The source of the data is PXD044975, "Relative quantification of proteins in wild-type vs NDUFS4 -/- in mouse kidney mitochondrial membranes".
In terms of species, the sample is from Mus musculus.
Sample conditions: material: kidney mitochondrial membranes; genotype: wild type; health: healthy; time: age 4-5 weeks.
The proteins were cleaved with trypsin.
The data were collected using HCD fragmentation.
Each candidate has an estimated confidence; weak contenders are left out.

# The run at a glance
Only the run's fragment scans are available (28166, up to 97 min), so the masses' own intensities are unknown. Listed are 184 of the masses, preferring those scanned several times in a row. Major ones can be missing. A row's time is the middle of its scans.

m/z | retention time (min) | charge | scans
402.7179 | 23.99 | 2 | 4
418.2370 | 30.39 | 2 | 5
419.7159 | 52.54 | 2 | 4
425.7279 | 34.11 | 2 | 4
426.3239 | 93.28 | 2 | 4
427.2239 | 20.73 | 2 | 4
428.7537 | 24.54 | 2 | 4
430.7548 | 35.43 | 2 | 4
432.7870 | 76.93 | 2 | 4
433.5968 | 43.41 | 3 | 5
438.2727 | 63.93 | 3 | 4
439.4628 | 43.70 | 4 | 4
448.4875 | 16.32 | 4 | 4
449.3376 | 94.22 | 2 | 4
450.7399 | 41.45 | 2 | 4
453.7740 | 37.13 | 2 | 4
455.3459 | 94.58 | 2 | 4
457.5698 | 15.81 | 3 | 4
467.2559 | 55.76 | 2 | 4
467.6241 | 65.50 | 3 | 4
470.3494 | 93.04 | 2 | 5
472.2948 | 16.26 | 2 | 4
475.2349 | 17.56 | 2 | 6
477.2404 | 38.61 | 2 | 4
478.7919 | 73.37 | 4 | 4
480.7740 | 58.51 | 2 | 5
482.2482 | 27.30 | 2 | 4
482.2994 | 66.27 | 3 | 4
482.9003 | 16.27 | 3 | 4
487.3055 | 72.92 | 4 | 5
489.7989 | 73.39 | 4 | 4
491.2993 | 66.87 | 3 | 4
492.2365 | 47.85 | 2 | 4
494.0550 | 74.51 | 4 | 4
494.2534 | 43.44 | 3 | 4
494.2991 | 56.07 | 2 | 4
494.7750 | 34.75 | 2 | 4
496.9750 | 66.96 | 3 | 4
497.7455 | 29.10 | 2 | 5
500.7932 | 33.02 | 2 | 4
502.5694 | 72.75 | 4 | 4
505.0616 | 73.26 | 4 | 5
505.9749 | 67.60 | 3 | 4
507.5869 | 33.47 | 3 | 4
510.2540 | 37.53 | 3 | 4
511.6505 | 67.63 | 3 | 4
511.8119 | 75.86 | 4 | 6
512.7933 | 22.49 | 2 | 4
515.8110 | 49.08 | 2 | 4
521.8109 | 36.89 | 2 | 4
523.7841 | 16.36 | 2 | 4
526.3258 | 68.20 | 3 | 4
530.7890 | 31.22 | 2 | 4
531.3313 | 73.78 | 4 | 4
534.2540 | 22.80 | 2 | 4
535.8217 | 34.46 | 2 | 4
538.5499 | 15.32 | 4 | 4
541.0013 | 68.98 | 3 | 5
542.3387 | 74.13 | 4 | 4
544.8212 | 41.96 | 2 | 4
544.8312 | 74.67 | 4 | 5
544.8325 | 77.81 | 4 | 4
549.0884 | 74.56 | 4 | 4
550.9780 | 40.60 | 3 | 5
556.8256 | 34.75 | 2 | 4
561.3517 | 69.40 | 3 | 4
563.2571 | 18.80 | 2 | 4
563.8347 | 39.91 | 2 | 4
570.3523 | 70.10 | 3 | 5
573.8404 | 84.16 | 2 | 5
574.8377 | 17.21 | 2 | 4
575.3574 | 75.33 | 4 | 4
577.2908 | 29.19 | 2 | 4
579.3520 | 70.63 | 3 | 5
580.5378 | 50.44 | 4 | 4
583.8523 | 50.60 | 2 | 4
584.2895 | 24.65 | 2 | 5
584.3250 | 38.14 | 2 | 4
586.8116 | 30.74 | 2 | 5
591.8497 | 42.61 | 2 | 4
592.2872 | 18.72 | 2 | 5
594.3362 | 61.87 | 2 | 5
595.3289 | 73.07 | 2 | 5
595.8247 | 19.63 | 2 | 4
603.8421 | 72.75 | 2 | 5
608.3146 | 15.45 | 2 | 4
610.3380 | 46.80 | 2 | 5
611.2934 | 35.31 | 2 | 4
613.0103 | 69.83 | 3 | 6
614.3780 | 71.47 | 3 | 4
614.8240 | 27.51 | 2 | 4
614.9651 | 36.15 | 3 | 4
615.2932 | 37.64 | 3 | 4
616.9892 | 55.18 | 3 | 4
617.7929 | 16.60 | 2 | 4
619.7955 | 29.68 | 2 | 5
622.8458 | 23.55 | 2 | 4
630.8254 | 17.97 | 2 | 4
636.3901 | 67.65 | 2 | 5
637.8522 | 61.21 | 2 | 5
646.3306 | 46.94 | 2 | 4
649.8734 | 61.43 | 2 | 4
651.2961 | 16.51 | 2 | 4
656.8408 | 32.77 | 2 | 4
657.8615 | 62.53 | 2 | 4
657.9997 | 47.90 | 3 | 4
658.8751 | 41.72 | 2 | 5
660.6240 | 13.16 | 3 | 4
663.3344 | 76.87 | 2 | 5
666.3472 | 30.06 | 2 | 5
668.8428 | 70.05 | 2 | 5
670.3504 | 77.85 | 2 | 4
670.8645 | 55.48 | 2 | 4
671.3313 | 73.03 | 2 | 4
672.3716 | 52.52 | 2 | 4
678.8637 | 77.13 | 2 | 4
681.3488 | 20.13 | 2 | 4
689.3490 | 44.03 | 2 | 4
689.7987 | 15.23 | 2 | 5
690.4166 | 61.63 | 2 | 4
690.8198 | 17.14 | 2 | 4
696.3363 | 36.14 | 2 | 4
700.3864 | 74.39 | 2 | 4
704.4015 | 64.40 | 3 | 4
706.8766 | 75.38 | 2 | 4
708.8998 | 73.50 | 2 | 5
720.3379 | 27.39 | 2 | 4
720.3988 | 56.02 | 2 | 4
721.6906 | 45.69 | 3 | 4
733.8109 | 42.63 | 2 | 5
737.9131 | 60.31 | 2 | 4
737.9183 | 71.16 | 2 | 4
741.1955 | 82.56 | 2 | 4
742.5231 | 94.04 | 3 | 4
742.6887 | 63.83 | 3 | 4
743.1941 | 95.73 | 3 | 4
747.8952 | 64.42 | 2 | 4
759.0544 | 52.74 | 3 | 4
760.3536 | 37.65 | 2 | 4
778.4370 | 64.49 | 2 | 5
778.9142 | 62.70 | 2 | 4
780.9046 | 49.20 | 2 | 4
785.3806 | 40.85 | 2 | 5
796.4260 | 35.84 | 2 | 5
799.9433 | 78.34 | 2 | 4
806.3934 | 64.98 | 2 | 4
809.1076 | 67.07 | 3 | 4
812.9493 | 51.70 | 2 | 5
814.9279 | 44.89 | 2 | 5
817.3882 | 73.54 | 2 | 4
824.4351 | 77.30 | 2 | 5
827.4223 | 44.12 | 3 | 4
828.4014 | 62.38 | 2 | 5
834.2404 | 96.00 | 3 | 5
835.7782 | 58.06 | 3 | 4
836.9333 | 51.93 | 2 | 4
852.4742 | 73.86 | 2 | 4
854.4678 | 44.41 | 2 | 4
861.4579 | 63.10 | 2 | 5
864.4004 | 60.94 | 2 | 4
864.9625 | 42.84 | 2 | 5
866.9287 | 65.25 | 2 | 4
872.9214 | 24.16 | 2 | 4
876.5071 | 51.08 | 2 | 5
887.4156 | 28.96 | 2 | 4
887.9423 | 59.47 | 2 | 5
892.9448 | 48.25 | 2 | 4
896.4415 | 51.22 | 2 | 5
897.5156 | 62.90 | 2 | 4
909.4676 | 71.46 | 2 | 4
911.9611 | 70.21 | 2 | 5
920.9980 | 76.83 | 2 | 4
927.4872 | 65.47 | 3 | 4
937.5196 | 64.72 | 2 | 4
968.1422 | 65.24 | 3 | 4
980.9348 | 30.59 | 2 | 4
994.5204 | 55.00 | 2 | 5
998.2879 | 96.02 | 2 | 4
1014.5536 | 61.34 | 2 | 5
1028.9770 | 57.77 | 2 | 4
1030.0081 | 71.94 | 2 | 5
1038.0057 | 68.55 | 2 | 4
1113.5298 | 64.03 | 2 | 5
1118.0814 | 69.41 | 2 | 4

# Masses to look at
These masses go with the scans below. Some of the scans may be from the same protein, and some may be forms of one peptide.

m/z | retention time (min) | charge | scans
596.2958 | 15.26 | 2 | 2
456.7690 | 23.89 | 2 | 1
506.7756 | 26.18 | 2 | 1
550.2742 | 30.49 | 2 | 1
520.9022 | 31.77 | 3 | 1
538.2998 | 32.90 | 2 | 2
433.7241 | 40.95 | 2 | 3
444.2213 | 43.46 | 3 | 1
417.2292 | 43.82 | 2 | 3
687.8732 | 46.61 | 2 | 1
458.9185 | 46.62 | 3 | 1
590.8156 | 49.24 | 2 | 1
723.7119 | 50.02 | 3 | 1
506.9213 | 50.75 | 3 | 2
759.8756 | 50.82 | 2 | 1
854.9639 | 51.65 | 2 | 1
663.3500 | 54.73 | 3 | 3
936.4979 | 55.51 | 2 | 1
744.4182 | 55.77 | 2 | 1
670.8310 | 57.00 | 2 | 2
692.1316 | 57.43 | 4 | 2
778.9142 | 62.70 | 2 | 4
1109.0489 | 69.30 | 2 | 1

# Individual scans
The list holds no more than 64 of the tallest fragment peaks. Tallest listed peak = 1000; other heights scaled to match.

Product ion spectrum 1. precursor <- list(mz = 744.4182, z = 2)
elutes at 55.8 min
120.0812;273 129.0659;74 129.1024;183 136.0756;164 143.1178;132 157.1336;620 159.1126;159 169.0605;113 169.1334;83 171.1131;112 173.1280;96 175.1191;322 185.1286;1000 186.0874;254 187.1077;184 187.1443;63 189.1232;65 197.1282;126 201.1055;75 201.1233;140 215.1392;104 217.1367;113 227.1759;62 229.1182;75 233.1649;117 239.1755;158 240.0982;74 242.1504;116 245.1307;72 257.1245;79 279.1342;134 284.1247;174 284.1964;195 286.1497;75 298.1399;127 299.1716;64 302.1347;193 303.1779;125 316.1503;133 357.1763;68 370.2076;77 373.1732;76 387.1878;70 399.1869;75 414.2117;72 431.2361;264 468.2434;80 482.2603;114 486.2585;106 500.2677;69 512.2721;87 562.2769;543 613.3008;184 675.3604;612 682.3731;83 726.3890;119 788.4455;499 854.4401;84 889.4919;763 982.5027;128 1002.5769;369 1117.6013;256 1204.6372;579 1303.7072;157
Interpreted peaks: {"int(AV-28)": 143.1178, "a2": 157.1336, "int(VS-28)": 159.1126, "int(AV)": 171.1131, "y1": 175.1191, "b2": 185.1286, "int(VS)": 187.1077, "int(LT-28)": 187.1443, "int(LT-18)": 197.1282, "int(DL-28)": 201.1233, "int(LT)": 215.1392, "int(LM-28)": 217.1367, "int(LL)": 227.1759, "int(DL)": 229.1182, "int(LM)": 245.1307, "int(QQ)": 257.1245, "int(VSD-18)": 284.1247, "b3": 284.1964, "y2-17": 286.1497, "int(SDL-18)": 298.1399, "int(VSD)": 302.1347, "y2": 303.1779, "int(SDL)": 316.1503, "int(AVSD)": 373.1732, "y3-17": 414.2117, "y3": 431.2361, "b5-18": 468.2434, "b5": 486.2585, "y4": 562.2769, "y5": 675.3604, "b7-18": 682.3731, "y6": 788.4455, "y7": 889.4919, "y8": 1002.5769, "y9": 1117.6013, "y10": 1204.6372, "y11": 1303.7072}
Possible peptides:
- LAVSDLTLLMQQR, 99%

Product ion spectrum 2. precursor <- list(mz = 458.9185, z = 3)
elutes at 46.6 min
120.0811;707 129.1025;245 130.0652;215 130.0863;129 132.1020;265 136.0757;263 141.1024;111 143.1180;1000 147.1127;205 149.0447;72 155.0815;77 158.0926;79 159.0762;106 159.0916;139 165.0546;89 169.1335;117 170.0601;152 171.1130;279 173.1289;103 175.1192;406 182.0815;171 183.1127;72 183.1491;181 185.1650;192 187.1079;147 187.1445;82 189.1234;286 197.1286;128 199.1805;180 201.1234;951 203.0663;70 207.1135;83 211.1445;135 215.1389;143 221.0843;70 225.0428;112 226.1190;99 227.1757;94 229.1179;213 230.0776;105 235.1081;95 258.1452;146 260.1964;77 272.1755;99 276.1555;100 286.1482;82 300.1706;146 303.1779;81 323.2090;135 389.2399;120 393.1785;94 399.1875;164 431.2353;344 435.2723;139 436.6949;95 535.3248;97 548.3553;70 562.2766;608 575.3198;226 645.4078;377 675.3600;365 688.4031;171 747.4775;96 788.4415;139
Against scan 1, this peptide measures about 113.09 Da lighter. The peaks in common include that scan's y1, y2, y3, y4, y5 and y6. Shifted by that mass: that scan's b3 to 171.1130 (b2 here).
Interpreted peaks: {"a2": 143.1180, "y1-17": 158.0926, "b2": 171.1130, "y1": 175.1192, "b3": 258.1452, "y2-17": 286.1482, "y2": 303.1779, "y3": 431.2353, "y4": 562.2766, "y5": 675.3600, "y6": 788.4415}
Possible peptides:
- AVSDLTLLMQQR, 99%

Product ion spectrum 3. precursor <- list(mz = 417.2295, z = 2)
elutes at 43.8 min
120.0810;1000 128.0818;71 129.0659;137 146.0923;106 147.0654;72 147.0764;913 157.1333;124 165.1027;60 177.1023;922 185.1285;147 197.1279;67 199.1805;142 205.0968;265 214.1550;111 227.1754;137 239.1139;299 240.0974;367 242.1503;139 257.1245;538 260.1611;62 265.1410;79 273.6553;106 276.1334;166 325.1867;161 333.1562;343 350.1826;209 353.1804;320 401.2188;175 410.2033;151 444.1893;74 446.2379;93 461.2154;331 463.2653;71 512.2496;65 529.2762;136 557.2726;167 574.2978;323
Interpreted peaks: {"immonium F": 120.0810, "y2-18": 129.0659, "y2": 147.0764, "int(LA-28)": 157.1333, "a2": 177.1023, "int(LA)": 185.1285, "int(IL-28)": 199.1805, "b2": 205.0968, "int(IL)": 227.1754, "y3-18": 242.1503, "int(QQ)": 257.1245, "y3": 260.1611, "int(FQ)": 276.1334, "b3": 333.1562, "b4-17": 444.1893, "b4": 461.2154, "b5-17": 557.2726, "b5": 574.2978}
Possible peptides:
- GFQQILAG, 98%

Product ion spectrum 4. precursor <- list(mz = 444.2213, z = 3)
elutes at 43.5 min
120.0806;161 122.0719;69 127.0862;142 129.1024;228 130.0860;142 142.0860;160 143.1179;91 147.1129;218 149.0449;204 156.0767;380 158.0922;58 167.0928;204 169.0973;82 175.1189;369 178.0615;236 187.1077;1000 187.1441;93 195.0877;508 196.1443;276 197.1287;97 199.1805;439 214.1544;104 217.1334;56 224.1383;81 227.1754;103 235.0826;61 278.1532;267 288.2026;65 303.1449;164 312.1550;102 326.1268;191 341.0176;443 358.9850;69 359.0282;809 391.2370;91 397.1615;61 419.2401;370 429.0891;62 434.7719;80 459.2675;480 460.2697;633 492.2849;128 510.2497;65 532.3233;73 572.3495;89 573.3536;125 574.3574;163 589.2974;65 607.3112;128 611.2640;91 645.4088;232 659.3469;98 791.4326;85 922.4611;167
Interpreted peaks: {"y1-18": 129.1024, "y1-17": 130.0860, "y1": 147.1129, "a2": 187.1077, "y2": 278.1532, "int(GHM)": 326.1268, "y3": 391.2370, "y4": 492.2849, "y5-18": 589.2974, "y5": 607.3112, "b6": 611.2640, "y7": 791.4326}
Possible peptides:
- DVGHMALDTLMK, 99%

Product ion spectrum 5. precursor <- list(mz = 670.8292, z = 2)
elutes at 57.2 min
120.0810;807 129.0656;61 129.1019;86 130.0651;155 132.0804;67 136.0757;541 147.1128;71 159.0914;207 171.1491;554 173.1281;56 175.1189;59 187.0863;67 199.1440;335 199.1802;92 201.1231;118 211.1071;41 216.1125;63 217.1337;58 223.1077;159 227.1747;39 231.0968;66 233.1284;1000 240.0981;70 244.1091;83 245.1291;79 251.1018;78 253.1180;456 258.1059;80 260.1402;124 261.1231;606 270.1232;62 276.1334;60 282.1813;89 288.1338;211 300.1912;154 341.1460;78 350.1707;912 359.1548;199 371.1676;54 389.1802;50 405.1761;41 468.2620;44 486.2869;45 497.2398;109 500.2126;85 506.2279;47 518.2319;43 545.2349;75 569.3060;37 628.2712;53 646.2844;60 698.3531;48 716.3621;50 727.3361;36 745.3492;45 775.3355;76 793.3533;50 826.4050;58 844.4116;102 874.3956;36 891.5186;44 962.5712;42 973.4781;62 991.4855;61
Interpreted peaks: {"immonium F": 120.0810, "immonium Y": 136.0757, "immonium W": 159.0914, "a2": 171.1491, "int(VT-28)": 173.1281, "b2": 199.1440, "int(VT)": 201.1231, "int(FP-28)": 217.1337, "int(TE)": 231.0968, "int(PY-28)": 233.1284, "int(EQ-18)": 240.0981, "int(FP)": 245.1291, "y2": 253.1180, "int(EQ)": 258.1059, "int(TW-28)": 260.1402, "int(PY)": 261.1231, "int(TW-18)": 270.1232, "int(QF)": 276.1334, "b3-18": 282.1813, "int(TW)": 288.1338, "b3": 300.1912, "int(TEQ-18)": 341.1460, "y3": 350.1707, "int(TEQ)": 359.1548, "int(TWT)": 389.1802, "int(EQF)": 405.1761, "b4-18": 468.2620, "y4": 497.2398, "int(TEQF)": 506.2279, "int(WTEQ)": 545.2349, "b5-18": 569.3060, "b6-18": 698.3531, "b6": 716.3621, "b7-18": 826.4050, "b7": 844.4116, "b8-18": 973.4781, "b8": 991.4855}
Possible peptides:
- VVTWTEQFPYA, 99%

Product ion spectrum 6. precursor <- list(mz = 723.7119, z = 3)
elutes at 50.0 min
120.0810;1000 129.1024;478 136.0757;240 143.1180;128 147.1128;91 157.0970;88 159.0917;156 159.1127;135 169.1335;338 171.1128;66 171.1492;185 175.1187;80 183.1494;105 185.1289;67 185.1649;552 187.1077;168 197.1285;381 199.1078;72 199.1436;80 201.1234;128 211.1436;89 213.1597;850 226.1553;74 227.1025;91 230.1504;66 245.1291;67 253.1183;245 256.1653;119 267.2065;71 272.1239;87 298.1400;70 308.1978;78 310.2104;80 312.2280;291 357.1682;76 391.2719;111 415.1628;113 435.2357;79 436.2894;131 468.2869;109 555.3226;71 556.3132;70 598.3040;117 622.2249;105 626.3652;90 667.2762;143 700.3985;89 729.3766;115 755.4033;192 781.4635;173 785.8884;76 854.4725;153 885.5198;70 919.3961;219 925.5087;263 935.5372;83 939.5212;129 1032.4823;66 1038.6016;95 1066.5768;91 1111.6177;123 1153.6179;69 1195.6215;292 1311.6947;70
Interpreted peaks: {"y1-18": 129.1024, "y1": 147.1128, "a2": 185.1649, "y2-17": 201.1234, "b2": 213.1597, "int(VVG)": 256.1653, "b3": 312.2280, "y5": 555.3226, "y6": 626.3652, "y7": 755.4033, "y16^2+": 785.8884, "y8": 854.4725, "y9": 925.5087, "y10": 1038.6016, "y11": 1153.6179, "y13": 1311.6947}
Possible peptides:
- VLVVGMGN(+0.98)SGTDIAVEASHLAK, 95%

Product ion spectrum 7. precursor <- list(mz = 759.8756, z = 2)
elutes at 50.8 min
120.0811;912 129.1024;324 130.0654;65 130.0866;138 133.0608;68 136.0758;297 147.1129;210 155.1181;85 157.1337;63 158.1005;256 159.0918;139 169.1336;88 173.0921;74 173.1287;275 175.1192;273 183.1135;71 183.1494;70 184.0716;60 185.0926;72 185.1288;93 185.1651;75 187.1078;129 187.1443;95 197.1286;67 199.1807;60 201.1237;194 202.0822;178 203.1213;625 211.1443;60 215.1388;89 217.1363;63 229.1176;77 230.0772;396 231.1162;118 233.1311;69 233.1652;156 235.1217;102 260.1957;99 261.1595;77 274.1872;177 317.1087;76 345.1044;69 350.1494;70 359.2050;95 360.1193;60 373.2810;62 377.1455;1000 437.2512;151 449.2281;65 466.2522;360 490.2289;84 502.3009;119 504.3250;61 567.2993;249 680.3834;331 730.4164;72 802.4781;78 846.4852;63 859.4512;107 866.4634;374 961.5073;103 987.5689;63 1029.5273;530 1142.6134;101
Interpreted peaks: {"immonium F": 120.0811, "immonium Y": 136.0758, "immonium W": 159.0918, "y1": 175.1192, "int(LT-28)": 187.1443, "int(LT-18)": 197.1286, "a2": 202.0822, "int(LT)": 215.1388, "b2": 230.0772, "int(FI-28)": 233.1652, "int(FI)": 261.1595, "int(YW)": 350.1494, "b3-17": 360.1193, "b3": 377.1455, "y4-17": 449.2281, "y4": 466.2522, "b4": 490.2289, "y5": 567.2993, "y6": 680.3834, "y7": 866.4634, "y8": 1029.5273, "y9": 1142.6134}
Possible peptides:
- NDFIYWLTPHGR, 99%

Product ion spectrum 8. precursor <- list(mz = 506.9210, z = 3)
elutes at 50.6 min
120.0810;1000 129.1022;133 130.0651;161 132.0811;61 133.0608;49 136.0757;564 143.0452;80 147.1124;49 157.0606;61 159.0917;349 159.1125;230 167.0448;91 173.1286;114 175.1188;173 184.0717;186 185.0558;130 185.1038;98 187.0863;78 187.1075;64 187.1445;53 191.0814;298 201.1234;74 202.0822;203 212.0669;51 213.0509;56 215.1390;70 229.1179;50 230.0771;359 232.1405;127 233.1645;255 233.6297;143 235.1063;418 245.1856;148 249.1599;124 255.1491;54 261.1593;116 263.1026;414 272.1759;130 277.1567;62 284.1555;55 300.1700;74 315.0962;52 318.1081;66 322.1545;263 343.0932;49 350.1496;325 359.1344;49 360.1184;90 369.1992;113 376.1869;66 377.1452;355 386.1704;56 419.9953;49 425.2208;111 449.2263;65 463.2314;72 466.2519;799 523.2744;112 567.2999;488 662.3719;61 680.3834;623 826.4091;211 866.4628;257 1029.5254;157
Same neutral mass as scan 7, at another charge and at about the same time. Shared peaks include scan 7's b2, b3, y1, y4, y5, y6, y7 and y8.
Interpreted peaks: {"immonium F": 120.0810, "immonium Y": 136.0757, "immonium W": 159.0917, "y1": 175.1188, "y3^2+": 185.1038, "int(LT-28)": 187.1445, "a2": 202.0822, "b2-18": 212.0669, "b2-17": 213.0509, "int(LT)": 215.1390, "b2": 230.0771, "y2": 232.1405, "int(FI-28)": 233.1645, "y4^2+": 233.6297, "int(DF-28)": 235.1063, "int(IY-28)": 249.1599, "int(FI)": 261.1593, "int(DF)": 263.1026, "int(WL-28)": 272.1759, "int(IY)": 277.1567, "y5^2+": 284.1555, "int(WL)": 300.1700, "int(YW-28)": 322.1545, "int(YW)": 350.1496, "b3-18": 359.1344, "b3-17": 360.1184, "y3": 369.1992, "int(DFI)": 376.1869, "b3": 377.1452, "y7-17^2+": 425.2208, "y4-17": 449.2263, "int(IYW)": 463.2314, "y4": 466.2519, "y5": 567.2999, "y6-18": 662.3719, "y6": 680.3834, "y7": 866.4628, "y8": 1029.5254}
Possible peptides:
- NDFIYWLTPHGR, 99%

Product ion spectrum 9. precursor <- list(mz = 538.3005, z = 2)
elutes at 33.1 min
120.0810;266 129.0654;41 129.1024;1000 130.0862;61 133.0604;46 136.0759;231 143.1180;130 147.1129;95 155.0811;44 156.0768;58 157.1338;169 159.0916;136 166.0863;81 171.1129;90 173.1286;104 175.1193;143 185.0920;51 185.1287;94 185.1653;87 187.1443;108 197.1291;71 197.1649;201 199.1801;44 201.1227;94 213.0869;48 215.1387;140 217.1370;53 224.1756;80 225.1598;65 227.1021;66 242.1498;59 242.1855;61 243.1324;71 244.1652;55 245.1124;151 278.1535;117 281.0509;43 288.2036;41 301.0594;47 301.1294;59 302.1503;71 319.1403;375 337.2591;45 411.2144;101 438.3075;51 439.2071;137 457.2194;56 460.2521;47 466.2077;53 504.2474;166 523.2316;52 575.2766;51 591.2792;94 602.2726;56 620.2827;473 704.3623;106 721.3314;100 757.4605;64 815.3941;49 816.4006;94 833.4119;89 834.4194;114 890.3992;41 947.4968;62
Interpreted peaks: {"immonium F": 120.0810, "immonium Y": 136.0759, "b2-18": 224.1756, "b2-17": 225.1598, "b2": 242.1855, "y2-18": 301.1294, "int(PGF)": 302.1503, "y2": 319.1403, "b3-18": 337.2591, "b4-18": 438.3075, "int(PGFH)": 439.2071, "y3": 466.2077, "y4": 523.2316, "y5": 620.2827, "y6": 721.3314, "b7": 757.4605, "y7-18": 816.4006, "y7": 834.4194, "y8": 947.4968}
Possible peptides:
- KLLTPGFHY, 99%

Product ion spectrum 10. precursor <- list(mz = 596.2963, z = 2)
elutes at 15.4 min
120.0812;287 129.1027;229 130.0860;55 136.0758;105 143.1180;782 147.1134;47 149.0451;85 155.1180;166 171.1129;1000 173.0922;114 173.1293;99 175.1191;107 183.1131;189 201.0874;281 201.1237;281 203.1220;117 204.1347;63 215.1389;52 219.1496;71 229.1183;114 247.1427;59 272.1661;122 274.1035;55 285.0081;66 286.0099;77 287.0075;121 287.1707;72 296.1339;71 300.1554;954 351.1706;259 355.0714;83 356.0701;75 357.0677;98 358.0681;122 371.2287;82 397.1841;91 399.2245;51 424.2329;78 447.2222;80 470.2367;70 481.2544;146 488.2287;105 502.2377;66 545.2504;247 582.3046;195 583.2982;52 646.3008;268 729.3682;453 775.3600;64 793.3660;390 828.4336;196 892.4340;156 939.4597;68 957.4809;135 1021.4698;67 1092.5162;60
Interpreted peaks: {"immonium F": 120.0812, "y1-18": 129.1027, "y1-17": 130.0860, "a2": 143.1180, "y1": 147.1134, "b2": 171.1129, "int(AE-28)": 173.0922, "int(AE)": 201.0874, "int(EV-28)": 201.1237, "y2": 204.1347, "int(VF-28)": 219.1496, "int(EV)": 229.1183, "int(VF)": 247.1427, "y3-64": 287.1707, "int(TGH)": 296.1339, "b3": 300.1554, "y3": 351.1706, "a4": 371.2287, "y7^2+": 397.1841, "b4": 399.2245, "y4-64": 424.2329, "int(AEVF)": 447.2222, "y5-64": 481.2544, "y4": 488.2287, "y9-18^2+": 502.2377, "y5": 545.2504, "y6": 646.3008, "y7-64": 729.3682, "y7-18": 775.3600, "y7": 793.3660, "y8-64": 828.4336, "y8": 892.4340, "y9-64": 957.4809, "y9": 1021.4698, "y10": 1092.5162}
Possible peptides:
- VAEVFTGHM(+15.99)GK, 99%

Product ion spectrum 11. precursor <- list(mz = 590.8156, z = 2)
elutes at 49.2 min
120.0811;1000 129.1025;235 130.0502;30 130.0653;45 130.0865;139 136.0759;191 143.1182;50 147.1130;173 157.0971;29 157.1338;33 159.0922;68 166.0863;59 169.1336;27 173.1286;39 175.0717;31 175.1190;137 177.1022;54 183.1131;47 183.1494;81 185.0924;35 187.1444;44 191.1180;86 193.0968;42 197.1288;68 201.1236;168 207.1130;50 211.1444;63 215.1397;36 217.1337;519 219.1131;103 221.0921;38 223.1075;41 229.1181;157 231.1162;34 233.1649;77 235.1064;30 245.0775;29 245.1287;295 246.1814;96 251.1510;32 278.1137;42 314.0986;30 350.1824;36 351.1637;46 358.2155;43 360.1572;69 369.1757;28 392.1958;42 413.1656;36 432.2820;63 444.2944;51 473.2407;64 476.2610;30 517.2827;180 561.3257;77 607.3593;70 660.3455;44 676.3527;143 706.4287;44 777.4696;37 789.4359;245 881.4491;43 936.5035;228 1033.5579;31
Interpreted peaks: {"immonium F": 120.0811, "y1-18": 129.1025, "y1-17": 130.0865, "y1": 147.1130, "int(LD-28)": 201.1236, "a2": 217.1337, "int(LD)": 229.1181, "int(DE)": 245.0775, "b2": 245.1287, "y2": 246.1814, "int(PFL)": 358.2155, "b3": 392.1958, "y4": 432.2820, "int(PFLD)": 473.2407, "y9^2+": 517.2827, "y5": 561.3257, "y6": 676.3527, "y7": 789.4359, "y8": 936.5035, "y9": 1033.5579}
Possible peptides:
- FPFLDESVVK, 99%

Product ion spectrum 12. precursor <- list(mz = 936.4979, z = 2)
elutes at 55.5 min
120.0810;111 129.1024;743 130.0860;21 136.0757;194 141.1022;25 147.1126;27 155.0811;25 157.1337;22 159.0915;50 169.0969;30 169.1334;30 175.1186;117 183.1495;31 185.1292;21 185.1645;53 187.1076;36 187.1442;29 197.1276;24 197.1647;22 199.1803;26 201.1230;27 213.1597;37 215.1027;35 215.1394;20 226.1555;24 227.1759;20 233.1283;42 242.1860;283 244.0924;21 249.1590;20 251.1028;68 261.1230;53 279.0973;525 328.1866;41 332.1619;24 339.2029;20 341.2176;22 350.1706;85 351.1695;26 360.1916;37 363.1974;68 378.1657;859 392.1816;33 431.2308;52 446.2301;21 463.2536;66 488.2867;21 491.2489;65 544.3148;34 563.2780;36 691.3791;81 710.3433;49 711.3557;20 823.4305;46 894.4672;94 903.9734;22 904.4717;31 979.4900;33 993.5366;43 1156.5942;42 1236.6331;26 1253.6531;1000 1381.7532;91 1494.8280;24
Interpreted peaks: {"immonium F": 120.0810, "immonium Y": 136.0757, "int(AI-28)": 157.1337, "y1": 175.1186, "int(AI)": 185.1292, "int(VL-28)": 185.1645, "int(DV-28)": 187.1076, "int(VL)": 213.1597, "int(DV)": 215.1027, "int(KP)": 226.1555, "int(PY-28)": 233.1283, "int(LK)": 242.1860, "a2": 251.1028, "int(PY)": 261.1230, "b2": 279.0973, "int(DVL)": 328.1866, "a3": 350.1706, "int(PYV)": 360.1916, "y3": 363.1974, "b3": 378.1657, "int(PYVA)": 431.2308, "a4": 463.2536, "int(KPYV)": 488.2867, "b4": 491.2489, "int(PYVAI)": 544.3148, "y5": 563.2780, "y12^2+": 691.3791, "y6": 710.3433, "y7": 823.4305, "y8": 894.4672, "y9": 993.5366, "y10": 1156.5942, "y11-17": 1236.6331, "y11": 1253.6531, "y12": 1381.7532, "y13": 1494.8280}
Possible peptides:
- YDVLKPYVAIFAESTR, 99%

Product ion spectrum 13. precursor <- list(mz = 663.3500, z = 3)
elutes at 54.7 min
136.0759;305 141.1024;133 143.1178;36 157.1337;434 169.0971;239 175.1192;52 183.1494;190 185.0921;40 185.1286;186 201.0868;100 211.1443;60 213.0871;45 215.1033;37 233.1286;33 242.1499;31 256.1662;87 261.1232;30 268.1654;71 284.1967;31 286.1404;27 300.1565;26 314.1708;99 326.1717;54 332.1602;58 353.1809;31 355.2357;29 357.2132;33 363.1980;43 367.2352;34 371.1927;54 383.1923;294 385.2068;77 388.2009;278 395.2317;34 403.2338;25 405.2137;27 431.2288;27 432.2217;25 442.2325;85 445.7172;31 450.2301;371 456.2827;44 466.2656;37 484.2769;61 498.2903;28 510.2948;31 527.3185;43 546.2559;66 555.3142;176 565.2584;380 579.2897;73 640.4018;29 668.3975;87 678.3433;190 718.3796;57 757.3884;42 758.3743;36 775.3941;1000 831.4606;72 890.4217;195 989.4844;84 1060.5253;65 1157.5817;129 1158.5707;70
Interpreted peaks: {"immonium Y": 136.0759, "int(PA-28)": 141.1024, "a2": 157.1337, "int(PA)": 169.0971, "y1": 175.1192, "int(PL-28)": 183.1494, "int(DP-28)": 185.0921, "b2": 185.1286, "int(AE)": 201.0868, "int(PL)": 211.1443, "int(DP)": 213.0871, "int(VD)": 215.1033, "int(YP-28)": 233.1286, "b3": 256.1662, "int(YP)": 261.1232, "int(PAV)": 268.1654, "int(LGI)": 284.1967, "int(AVD)": 286.1404, "int(ELG)": 300.1565, "int(IAE)": 314.1708, "int(DPL)": 326.1717, "int(YPA)": 332.1602, "a4": 357.2132, "y3": 363.1980, "int(AELG)": 371.1927, "int(PAVD)": 383.1923, "b4": 385.2068, "y7^2+": 388.2009, "int(GIYP)": 431.2288, "y4-18": 432.2217, "y8^2+": 445.7172, "y4": 450.2301, "b5": 498.2903, "a6": 527.3185, "b6": 555.3142, "y5": 565.2584, "y11^2+": 579.2897, "a7": 640.4018, "b7": 668.3975, "y6": 678.3433, "y7-18": 757.3884, "y7-17": 758.3743, "y7": 775.3941, "b8": 831.4606, "y8": 890.4217, "y9": 989.4844, "y10": 1060.5253, "y11": 1157.5817}
Possible peptides:
- AIAELGIYPAVDPLDSTSR, 99%

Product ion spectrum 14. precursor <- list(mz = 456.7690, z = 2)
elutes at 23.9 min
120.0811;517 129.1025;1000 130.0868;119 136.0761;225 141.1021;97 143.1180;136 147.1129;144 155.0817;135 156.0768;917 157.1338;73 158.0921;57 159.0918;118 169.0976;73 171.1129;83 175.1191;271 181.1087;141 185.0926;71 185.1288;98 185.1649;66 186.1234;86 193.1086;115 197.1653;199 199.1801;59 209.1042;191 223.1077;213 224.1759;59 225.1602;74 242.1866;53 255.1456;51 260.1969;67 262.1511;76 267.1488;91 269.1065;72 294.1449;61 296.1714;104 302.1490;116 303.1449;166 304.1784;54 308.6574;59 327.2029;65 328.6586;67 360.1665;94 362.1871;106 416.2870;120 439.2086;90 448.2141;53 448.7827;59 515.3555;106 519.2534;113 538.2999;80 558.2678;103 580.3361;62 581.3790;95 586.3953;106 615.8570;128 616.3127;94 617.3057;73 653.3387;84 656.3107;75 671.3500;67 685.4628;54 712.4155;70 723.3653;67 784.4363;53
Relative to scan 9, the neutral mass is about 163.06 Da lighter. Recurring here: scan 9's b2. Moved by the same mass: that scan's y2 to 156.0768 (y1 here), y3 to 303.1449 (y2 here), y4 to 360.1665 (y3 here), y6 to 558.2678 (y5 here), y7 to 671.3500 (y6 here).
Interpreted peaks: {"immonium F": 120.0811, "y1": 156.0768, "b2-18": 224.1759, "b2-17": 225.1602, "b2": 242.1866, "int(PGF)": 302.1490, "y2": 303.1449, "y3": 360.1665, "y4-18": 439.2086, "y5": 558.2678, "y6-18": 653.3387, "y6": 671.3500, "y7": 784.4363}
Possible peptides:
- KLLTPGFH, 99%

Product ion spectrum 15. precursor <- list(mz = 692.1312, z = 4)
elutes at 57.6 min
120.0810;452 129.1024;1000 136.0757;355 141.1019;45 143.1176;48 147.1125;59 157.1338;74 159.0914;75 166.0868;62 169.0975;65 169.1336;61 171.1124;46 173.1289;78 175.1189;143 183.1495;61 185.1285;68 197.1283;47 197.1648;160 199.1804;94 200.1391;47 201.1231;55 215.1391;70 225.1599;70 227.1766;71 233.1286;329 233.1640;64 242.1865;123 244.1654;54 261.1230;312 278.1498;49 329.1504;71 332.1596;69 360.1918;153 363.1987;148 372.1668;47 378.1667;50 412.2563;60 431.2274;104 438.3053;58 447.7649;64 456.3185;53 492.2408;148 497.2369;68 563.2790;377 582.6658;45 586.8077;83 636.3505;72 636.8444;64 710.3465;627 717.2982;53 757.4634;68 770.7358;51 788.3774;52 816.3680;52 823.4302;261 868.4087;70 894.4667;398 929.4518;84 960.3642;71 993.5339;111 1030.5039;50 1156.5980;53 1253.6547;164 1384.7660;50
Compared with scan 12, the neutral mass is about 893.51 Da heavier. Recurring here: scan 12's y3, y5, y6, y7, y8, y9, y10 and y11. Moved by the same mass: scan 12's b4 to 1384.7660 (b12 here).
Interpreted peaks: {"immonium F": 120.0810, "immonium Y": 136.0757, "int(VA-28)": 143.1176, "int(AI-28)": 157.1338, "b3-18^2+": 169.1336, "int(VA)": 171.1124, "y1": 175.1189, "int(AI)": 185.1285, "int(LT-18)": 197.1283, "int(LL-28)": 199.1804, "int(LT)": 215.1391, "b2-17": 225.1599, "int(LL)": 227.1766, "int(PY-28)": 233.1286, "b2": 242.1865, "int(PY)": 261.1230, "int(PYV)": 360.1918, "y3": 363.1987, "int(YDV)": 378.1667, "int(PYVA)": 431.2274, "b4-18": 438.3053, "b8^2+": 447.7649, "b4": 456.3185, "y4": 492.2408, "y5": 563.2790, "b10^2+": 586.8077, "y6": 710.3465, "int(PGFHYD)": 717.2982, "b7": 757.4634, "y20^3+": 770.7358, "y7": 823.4302, "y8": 894.4667, "y9": 993.5339, "y10": 1156.5980, "y11": 1253.6547, "b12": 1384.7660}
Possible peptides:
- KLLTPGFHYDVLKPYVAIFAESTR, 99%

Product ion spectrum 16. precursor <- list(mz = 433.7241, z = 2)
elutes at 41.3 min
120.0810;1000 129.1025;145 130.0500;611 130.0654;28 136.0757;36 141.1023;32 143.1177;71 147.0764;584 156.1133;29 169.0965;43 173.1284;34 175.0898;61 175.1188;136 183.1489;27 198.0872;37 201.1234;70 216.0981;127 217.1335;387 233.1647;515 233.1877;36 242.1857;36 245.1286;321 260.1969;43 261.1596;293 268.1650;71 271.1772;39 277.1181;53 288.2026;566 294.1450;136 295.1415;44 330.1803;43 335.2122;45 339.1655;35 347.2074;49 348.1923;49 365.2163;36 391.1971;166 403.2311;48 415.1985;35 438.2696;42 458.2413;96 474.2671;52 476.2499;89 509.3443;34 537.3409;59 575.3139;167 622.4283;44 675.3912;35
Interpreted peaks: {"immonium F": 120.0810, "y1-17": 130.0500, "y1": 147.0764, "int(LS-28)": 173.1284, "int(SQ-18)": 198.0872, "int(LS)": 201.1234, "int(SQ)": 216.0981, "int(PF-28)": 217.1335, "a2": 233.1647, "int(PF)": 245.1286, "b2": 261.1596, "y2-17": 277.1181, "y2": 294.1450, "b3-18": 330.1803, "b3": 348.1923, "y3": 391.1971, "b4-18": 458.2413, "b4": 476.2499}
Possible peptides:
- FLSQPFQ, 95%

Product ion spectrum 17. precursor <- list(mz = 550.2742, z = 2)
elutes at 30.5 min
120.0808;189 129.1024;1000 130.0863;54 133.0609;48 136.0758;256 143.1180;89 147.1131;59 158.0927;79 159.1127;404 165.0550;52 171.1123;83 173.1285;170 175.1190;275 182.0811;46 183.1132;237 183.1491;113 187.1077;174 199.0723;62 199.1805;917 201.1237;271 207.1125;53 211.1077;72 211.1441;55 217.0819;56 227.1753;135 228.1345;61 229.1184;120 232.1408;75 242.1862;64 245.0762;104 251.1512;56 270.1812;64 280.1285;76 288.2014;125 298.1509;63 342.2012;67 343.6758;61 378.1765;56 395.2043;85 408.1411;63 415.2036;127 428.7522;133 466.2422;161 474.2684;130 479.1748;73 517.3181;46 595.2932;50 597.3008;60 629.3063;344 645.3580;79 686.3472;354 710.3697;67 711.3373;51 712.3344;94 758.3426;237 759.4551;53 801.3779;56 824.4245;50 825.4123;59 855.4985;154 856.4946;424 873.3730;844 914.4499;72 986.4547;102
Interpreted peaks: {"immonium Y": 136.0758, "y1-17": 158.0927, "y1": 175.1190, "a2": 199.1805, "b2": 227.1753, "y2": 232.1408, "b3": 342.2012, "y3-17": 378.1765, "y3": 395.2043, "int(DEY)": 408.1411, "y4": 466.2422, "int(DEYA)": 479.1748, "y5": 629.3063, "y6": 758.3426, "y7": 873.3730, "y8": 986.4547}
Possible peptides:
- LIDEYAYGR, 99%

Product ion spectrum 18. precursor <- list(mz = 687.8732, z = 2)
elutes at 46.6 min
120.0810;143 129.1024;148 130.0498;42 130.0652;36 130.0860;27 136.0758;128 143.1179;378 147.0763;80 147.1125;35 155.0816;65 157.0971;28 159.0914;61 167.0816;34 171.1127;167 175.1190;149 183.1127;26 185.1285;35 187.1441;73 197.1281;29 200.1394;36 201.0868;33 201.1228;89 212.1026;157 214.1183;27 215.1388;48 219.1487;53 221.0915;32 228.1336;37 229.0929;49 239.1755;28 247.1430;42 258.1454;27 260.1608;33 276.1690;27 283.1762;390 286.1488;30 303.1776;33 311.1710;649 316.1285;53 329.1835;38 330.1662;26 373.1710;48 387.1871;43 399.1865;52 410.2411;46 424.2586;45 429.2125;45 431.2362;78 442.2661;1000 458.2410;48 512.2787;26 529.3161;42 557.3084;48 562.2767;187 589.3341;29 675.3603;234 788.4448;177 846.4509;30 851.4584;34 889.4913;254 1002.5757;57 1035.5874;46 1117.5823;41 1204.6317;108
Same neutral mass as scan 2, in a different charge state and at about the same time. Recurring here: scan 2's b2, b3, y1, y2, y3, y4, y5 and y6.
Interpreted peaks: {"a2": 143.1179, "b2": 171.1127, "y1": 175.1190, "b3": 258.1454, "y2-17": 286.1488, "y2": 303.1776, "int(DLT)": 330.1662, "b4": 373.1710, "y3": 431.2362, "y4": 562.2767, "y5": 675.3603, "y6": 788.4448, "y7": 889.4913, "y8": 1002.5757, "y10": 1204.6317}
Possible peptides:
- AVSDLTLLMQQR, 99%

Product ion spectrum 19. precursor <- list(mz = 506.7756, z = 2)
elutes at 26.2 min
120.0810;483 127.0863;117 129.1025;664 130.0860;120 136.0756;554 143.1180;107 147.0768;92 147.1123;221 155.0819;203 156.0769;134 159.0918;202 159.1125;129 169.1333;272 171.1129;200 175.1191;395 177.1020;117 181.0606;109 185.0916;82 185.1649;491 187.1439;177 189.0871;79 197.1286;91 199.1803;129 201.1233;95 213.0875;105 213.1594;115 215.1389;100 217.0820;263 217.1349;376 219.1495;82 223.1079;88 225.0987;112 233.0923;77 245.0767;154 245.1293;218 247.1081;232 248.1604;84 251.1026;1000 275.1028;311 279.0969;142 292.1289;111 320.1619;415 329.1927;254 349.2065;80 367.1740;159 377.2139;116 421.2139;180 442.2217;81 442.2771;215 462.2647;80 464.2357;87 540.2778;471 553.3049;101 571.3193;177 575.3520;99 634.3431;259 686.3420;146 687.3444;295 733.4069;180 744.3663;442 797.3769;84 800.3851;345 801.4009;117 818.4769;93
Interpreted peaks: {"y1": 175.1191, "a2": 185.1649, "b2": 213.1594, "y3": 329.1927, "y4": 442.2771, "y5-18": 553.3049, "y5": 571.3193, "y6": 686.3420, "y7": 800.3851}
Possible peptides:
- VLNDELPGR, 99%

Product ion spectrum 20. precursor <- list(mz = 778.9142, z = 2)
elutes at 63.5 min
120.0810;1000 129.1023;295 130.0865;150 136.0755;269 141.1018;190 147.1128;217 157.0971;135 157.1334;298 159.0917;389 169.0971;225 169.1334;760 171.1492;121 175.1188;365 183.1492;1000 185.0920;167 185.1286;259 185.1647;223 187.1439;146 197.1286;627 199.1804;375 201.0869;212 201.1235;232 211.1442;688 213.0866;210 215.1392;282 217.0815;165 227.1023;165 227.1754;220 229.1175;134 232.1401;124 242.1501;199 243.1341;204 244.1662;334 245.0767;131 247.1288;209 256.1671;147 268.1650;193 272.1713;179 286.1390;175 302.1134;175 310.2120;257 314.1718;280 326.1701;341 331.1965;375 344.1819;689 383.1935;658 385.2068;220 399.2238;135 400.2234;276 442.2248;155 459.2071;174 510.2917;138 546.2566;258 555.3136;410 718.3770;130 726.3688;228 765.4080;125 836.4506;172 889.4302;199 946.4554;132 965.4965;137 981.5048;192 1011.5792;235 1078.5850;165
Compared with scan 13, this peptide measures about 431.21 Da lighter. Recurring here: that scan's b2, b3, b4 and b6. Moved by the same mass: scan 13's y6 to 247.1288 (y2 here), y7 to 344.1819 (y3 here), y8 to 459.2071 (y4 here), y11 to 726.3688 (y7 here).
Interpreted peaks: {"immonium Y": 136.0755, "a2": 157.1334, "b2": 185.1286, "y2-18": 229.1175, "y2": 247.1288, "b3": 256.1671, "int(PAV)": 268.1650, "int(AVD)": 286.1390, "int(IAE)": 314.1718, "y3-18": 326.1701, "y3": 344.1819, "int(PAVD)": 383.1935, "b4": 385.2068, "y4": 459.2071, "b6": 555.3136, "y7": 726.3688, "y8": 889.4302}
Possible peptides:
- AIAELGIYPAVDPLD, 99%

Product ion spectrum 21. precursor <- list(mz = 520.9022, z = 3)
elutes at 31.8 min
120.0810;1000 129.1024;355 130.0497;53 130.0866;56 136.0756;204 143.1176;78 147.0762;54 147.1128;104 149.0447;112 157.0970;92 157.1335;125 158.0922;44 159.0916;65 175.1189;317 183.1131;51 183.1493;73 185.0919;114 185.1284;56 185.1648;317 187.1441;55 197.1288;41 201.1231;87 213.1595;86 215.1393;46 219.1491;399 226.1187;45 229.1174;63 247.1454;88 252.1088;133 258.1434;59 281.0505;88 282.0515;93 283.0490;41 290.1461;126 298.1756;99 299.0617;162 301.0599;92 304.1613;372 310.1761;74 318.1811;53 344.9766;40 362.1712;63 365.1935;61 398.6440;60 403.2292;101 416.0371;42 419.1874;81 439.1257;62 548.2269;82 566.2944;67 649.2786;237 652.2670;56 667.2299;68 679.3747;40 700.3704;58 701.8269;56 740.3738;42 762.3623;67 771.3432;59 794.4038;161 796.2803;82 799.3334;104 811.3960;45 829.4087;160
Interpreted peaks: {"immonium F": 120.0810, "y1-17": 158.0922, "y1": 175.1189, "b3": 252.1088, "y2": 304.1613, "int(GFL)": 318.1811, "b4": 365.1935, "y3": 419.1874, "y4": 548.2269, "y5": 649.2786, "b7": 652.2670, "y6": 762.3623, "a8": 771.3432, "b8": 799.3334}
Possible peptides:
- GGHIN(+0.98)DGFLTEDER, 95%

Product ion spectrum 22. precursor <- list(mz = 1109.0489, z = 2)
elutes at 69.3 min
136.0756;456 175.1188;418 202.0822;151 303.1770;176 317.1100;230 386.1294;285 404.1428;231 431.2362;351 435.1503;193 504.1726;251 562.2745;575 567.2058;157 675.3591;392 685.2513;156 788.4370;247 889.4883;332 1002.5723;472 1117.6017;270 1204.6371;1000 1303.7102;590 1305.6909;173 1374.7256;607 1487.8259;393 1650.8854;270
Relative to scan 1, this peptide measures about 729.26 Da heavier. Shared peaks include that scan's y4, y5, y6, y7, y8, y9, y10 and y11.
Interpreted peaks: {"immonium Y": 136.0756, "y1": 175.1188, "int(NS)": 202.0822, "y2": 303.1770, "b3": 317.1100, "b4-18": 386.1294, "b4": 404.1428, "y3": 431.2362, "y4": 562.2745, "b5": 567.2058, "y5": 675.3591, "y6": 788.4370, "y7": 889.4883, "y8": 1002.5723, "y9": 1117.6017, "y10": 1204.6371, "y11": 1303.7102, "y12": 1374.7256, "y13": 1487.8259, "y14": 1650.8854}
Possible peptides:
- SDNSYYLAVSDLTLLMQQR, 99%

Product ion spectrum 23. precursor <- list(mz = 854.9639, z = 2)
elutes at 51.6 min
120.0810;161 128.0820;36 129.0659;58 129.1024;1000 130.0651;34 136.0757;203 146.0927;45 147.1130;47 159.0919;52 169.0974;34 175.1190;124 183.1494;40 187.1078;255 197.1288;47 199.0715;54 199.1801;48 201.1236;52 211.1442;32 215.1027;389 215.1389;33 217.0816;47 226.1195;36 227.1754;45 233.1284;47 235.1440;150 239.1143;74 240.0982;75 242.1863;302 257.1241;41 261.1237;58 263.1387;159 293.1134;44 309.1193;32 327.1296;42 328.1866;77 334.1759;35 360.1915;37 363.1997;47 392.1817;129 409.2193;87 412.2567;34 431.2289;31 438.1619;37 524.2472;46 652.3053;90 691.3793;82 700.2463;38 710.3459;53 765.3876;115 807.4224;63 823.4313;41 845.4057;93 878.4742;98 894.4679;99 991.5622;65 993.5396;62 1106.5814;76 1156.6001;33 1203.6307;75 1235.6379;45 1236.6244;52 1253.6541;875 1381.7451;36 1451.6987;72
Compared with scan 12, the neutral mass is about 163.07 Da lighter. The peaks in common include that scan's y6, y7, y8, y9, y10, y11, y12 and y12^2+. Moved by the same mass: scan 12's b3 to 215.1027 (b2 here), b4 to 328.1866 (b3 here).
Interpreted peaks: {"immonium F": 120.0810, "immonium Y": 136.0757, "y1": 175.1190, "a2": 187.1078, "b2": 215.1027, "b3": 328.1866, "int(YVA)": 334.1759, "int(PYV)": 360.1915, "y3": 363.1997, "int(PYVA)": 431.2289, "y12^2+": 691.3793, "y6": 710.3459, "y7": 823.4313, "y8": 894.4679, "y9": 993.5396, "y10": 1156.6001, "y11-18": 1235.6379, "y11-17": 1236.6244, "y11": 1253.6541, "y12": 1381.7451}
Possible peptides:
- DVLKPYVAIFAESTR, 99%

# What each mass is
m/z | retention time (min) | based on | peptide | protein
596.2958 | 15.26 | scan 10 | VAEVFTGHM(+15.99)GK | Atp5f1b
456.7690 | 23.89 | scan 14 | KLLTPGFH | Cyp4b1
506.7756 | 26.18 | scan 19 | VLNDELPGR | Fmo1
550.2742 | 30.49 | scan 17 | LIDEYAYGR | Ugt3a1
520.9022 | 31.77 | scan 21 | GGHIN(+0.98)DGFLTEDER | Cltrn
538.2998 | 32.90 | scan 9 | KLLTPGFHY | Cyp4b1
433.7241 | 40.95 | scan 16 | FLSQPFQ | Atp5f1b
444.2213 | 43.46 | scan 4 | DVGHMALDTLMK | Cyp4b1
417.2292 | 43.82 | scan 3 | GFQQILAG | Atp5f1b
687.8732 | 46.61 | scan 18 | AVSDLTLLMQQR | Cyp4b1
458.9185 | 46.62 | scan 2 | AVSDLTLLMQQR | Cyp4b1
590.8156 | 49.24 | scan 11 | FPFLDESVVK | Fmo1
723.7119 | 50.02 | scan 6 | VLVVGMGN(+0.98)SGTDIAVEASHLAK | Fmo1
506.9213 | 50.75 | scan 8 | NDFIYWLTPHGR | Cyp4b1
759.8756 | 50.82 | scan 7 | NDFIYWLTPHGR | Cyp4b1
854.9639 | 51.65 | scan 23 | DVLKPYVAIFAESTR | Cyp4b1
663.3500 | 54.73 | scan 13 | AIAELGIYPAVDPLDSTSR | Atp5f1b
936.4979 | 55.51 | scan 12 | YDVLKPYVAIFAESTR | Cyp4b1
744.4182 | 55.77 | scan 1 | LAVSDLTLLMQQR | Cyp4b1
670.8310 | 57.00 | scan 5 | VVTWTEQFPYA | Cyp4b1
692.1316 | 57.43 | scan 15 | KLLTPGFHYDVLKPYVAIFAESTR | Cyp4b1
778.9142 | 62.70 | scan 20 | AIAELGIYPAVDPLD | Atp5f1b
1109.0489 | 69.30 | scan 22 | SDNSYYLAVSDLTLLMQQR | Cyp4b1

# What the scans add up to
- Scans 1, 2, 4, 5, 7, 8, 9, 12, 14, 15, 18, 22 and 23: 11 peptides of Cytochrome P450 4B1 (Cyp4b1, Q64462). These scans cover residues 70-80, 139-162, 183-194, 207-225 and 233-244 of its 511 residues.
- Scans 3, 10, 13, 16 and 20: 5 peptides of ATP synthase F(1) complex catalytic subunit beta, mitochondrial (Atp5f1b, P56480). These scans cover residues 388-406, 463-480 and 490-497 of its 529 residues.
- Scans 6, 11 and 19: 3 peptides of Flavin-containing monooxygenase 1 (Fmo1, P50285). These scans cover residues 187-208, 283-291 and 335-344 of its 532 residues.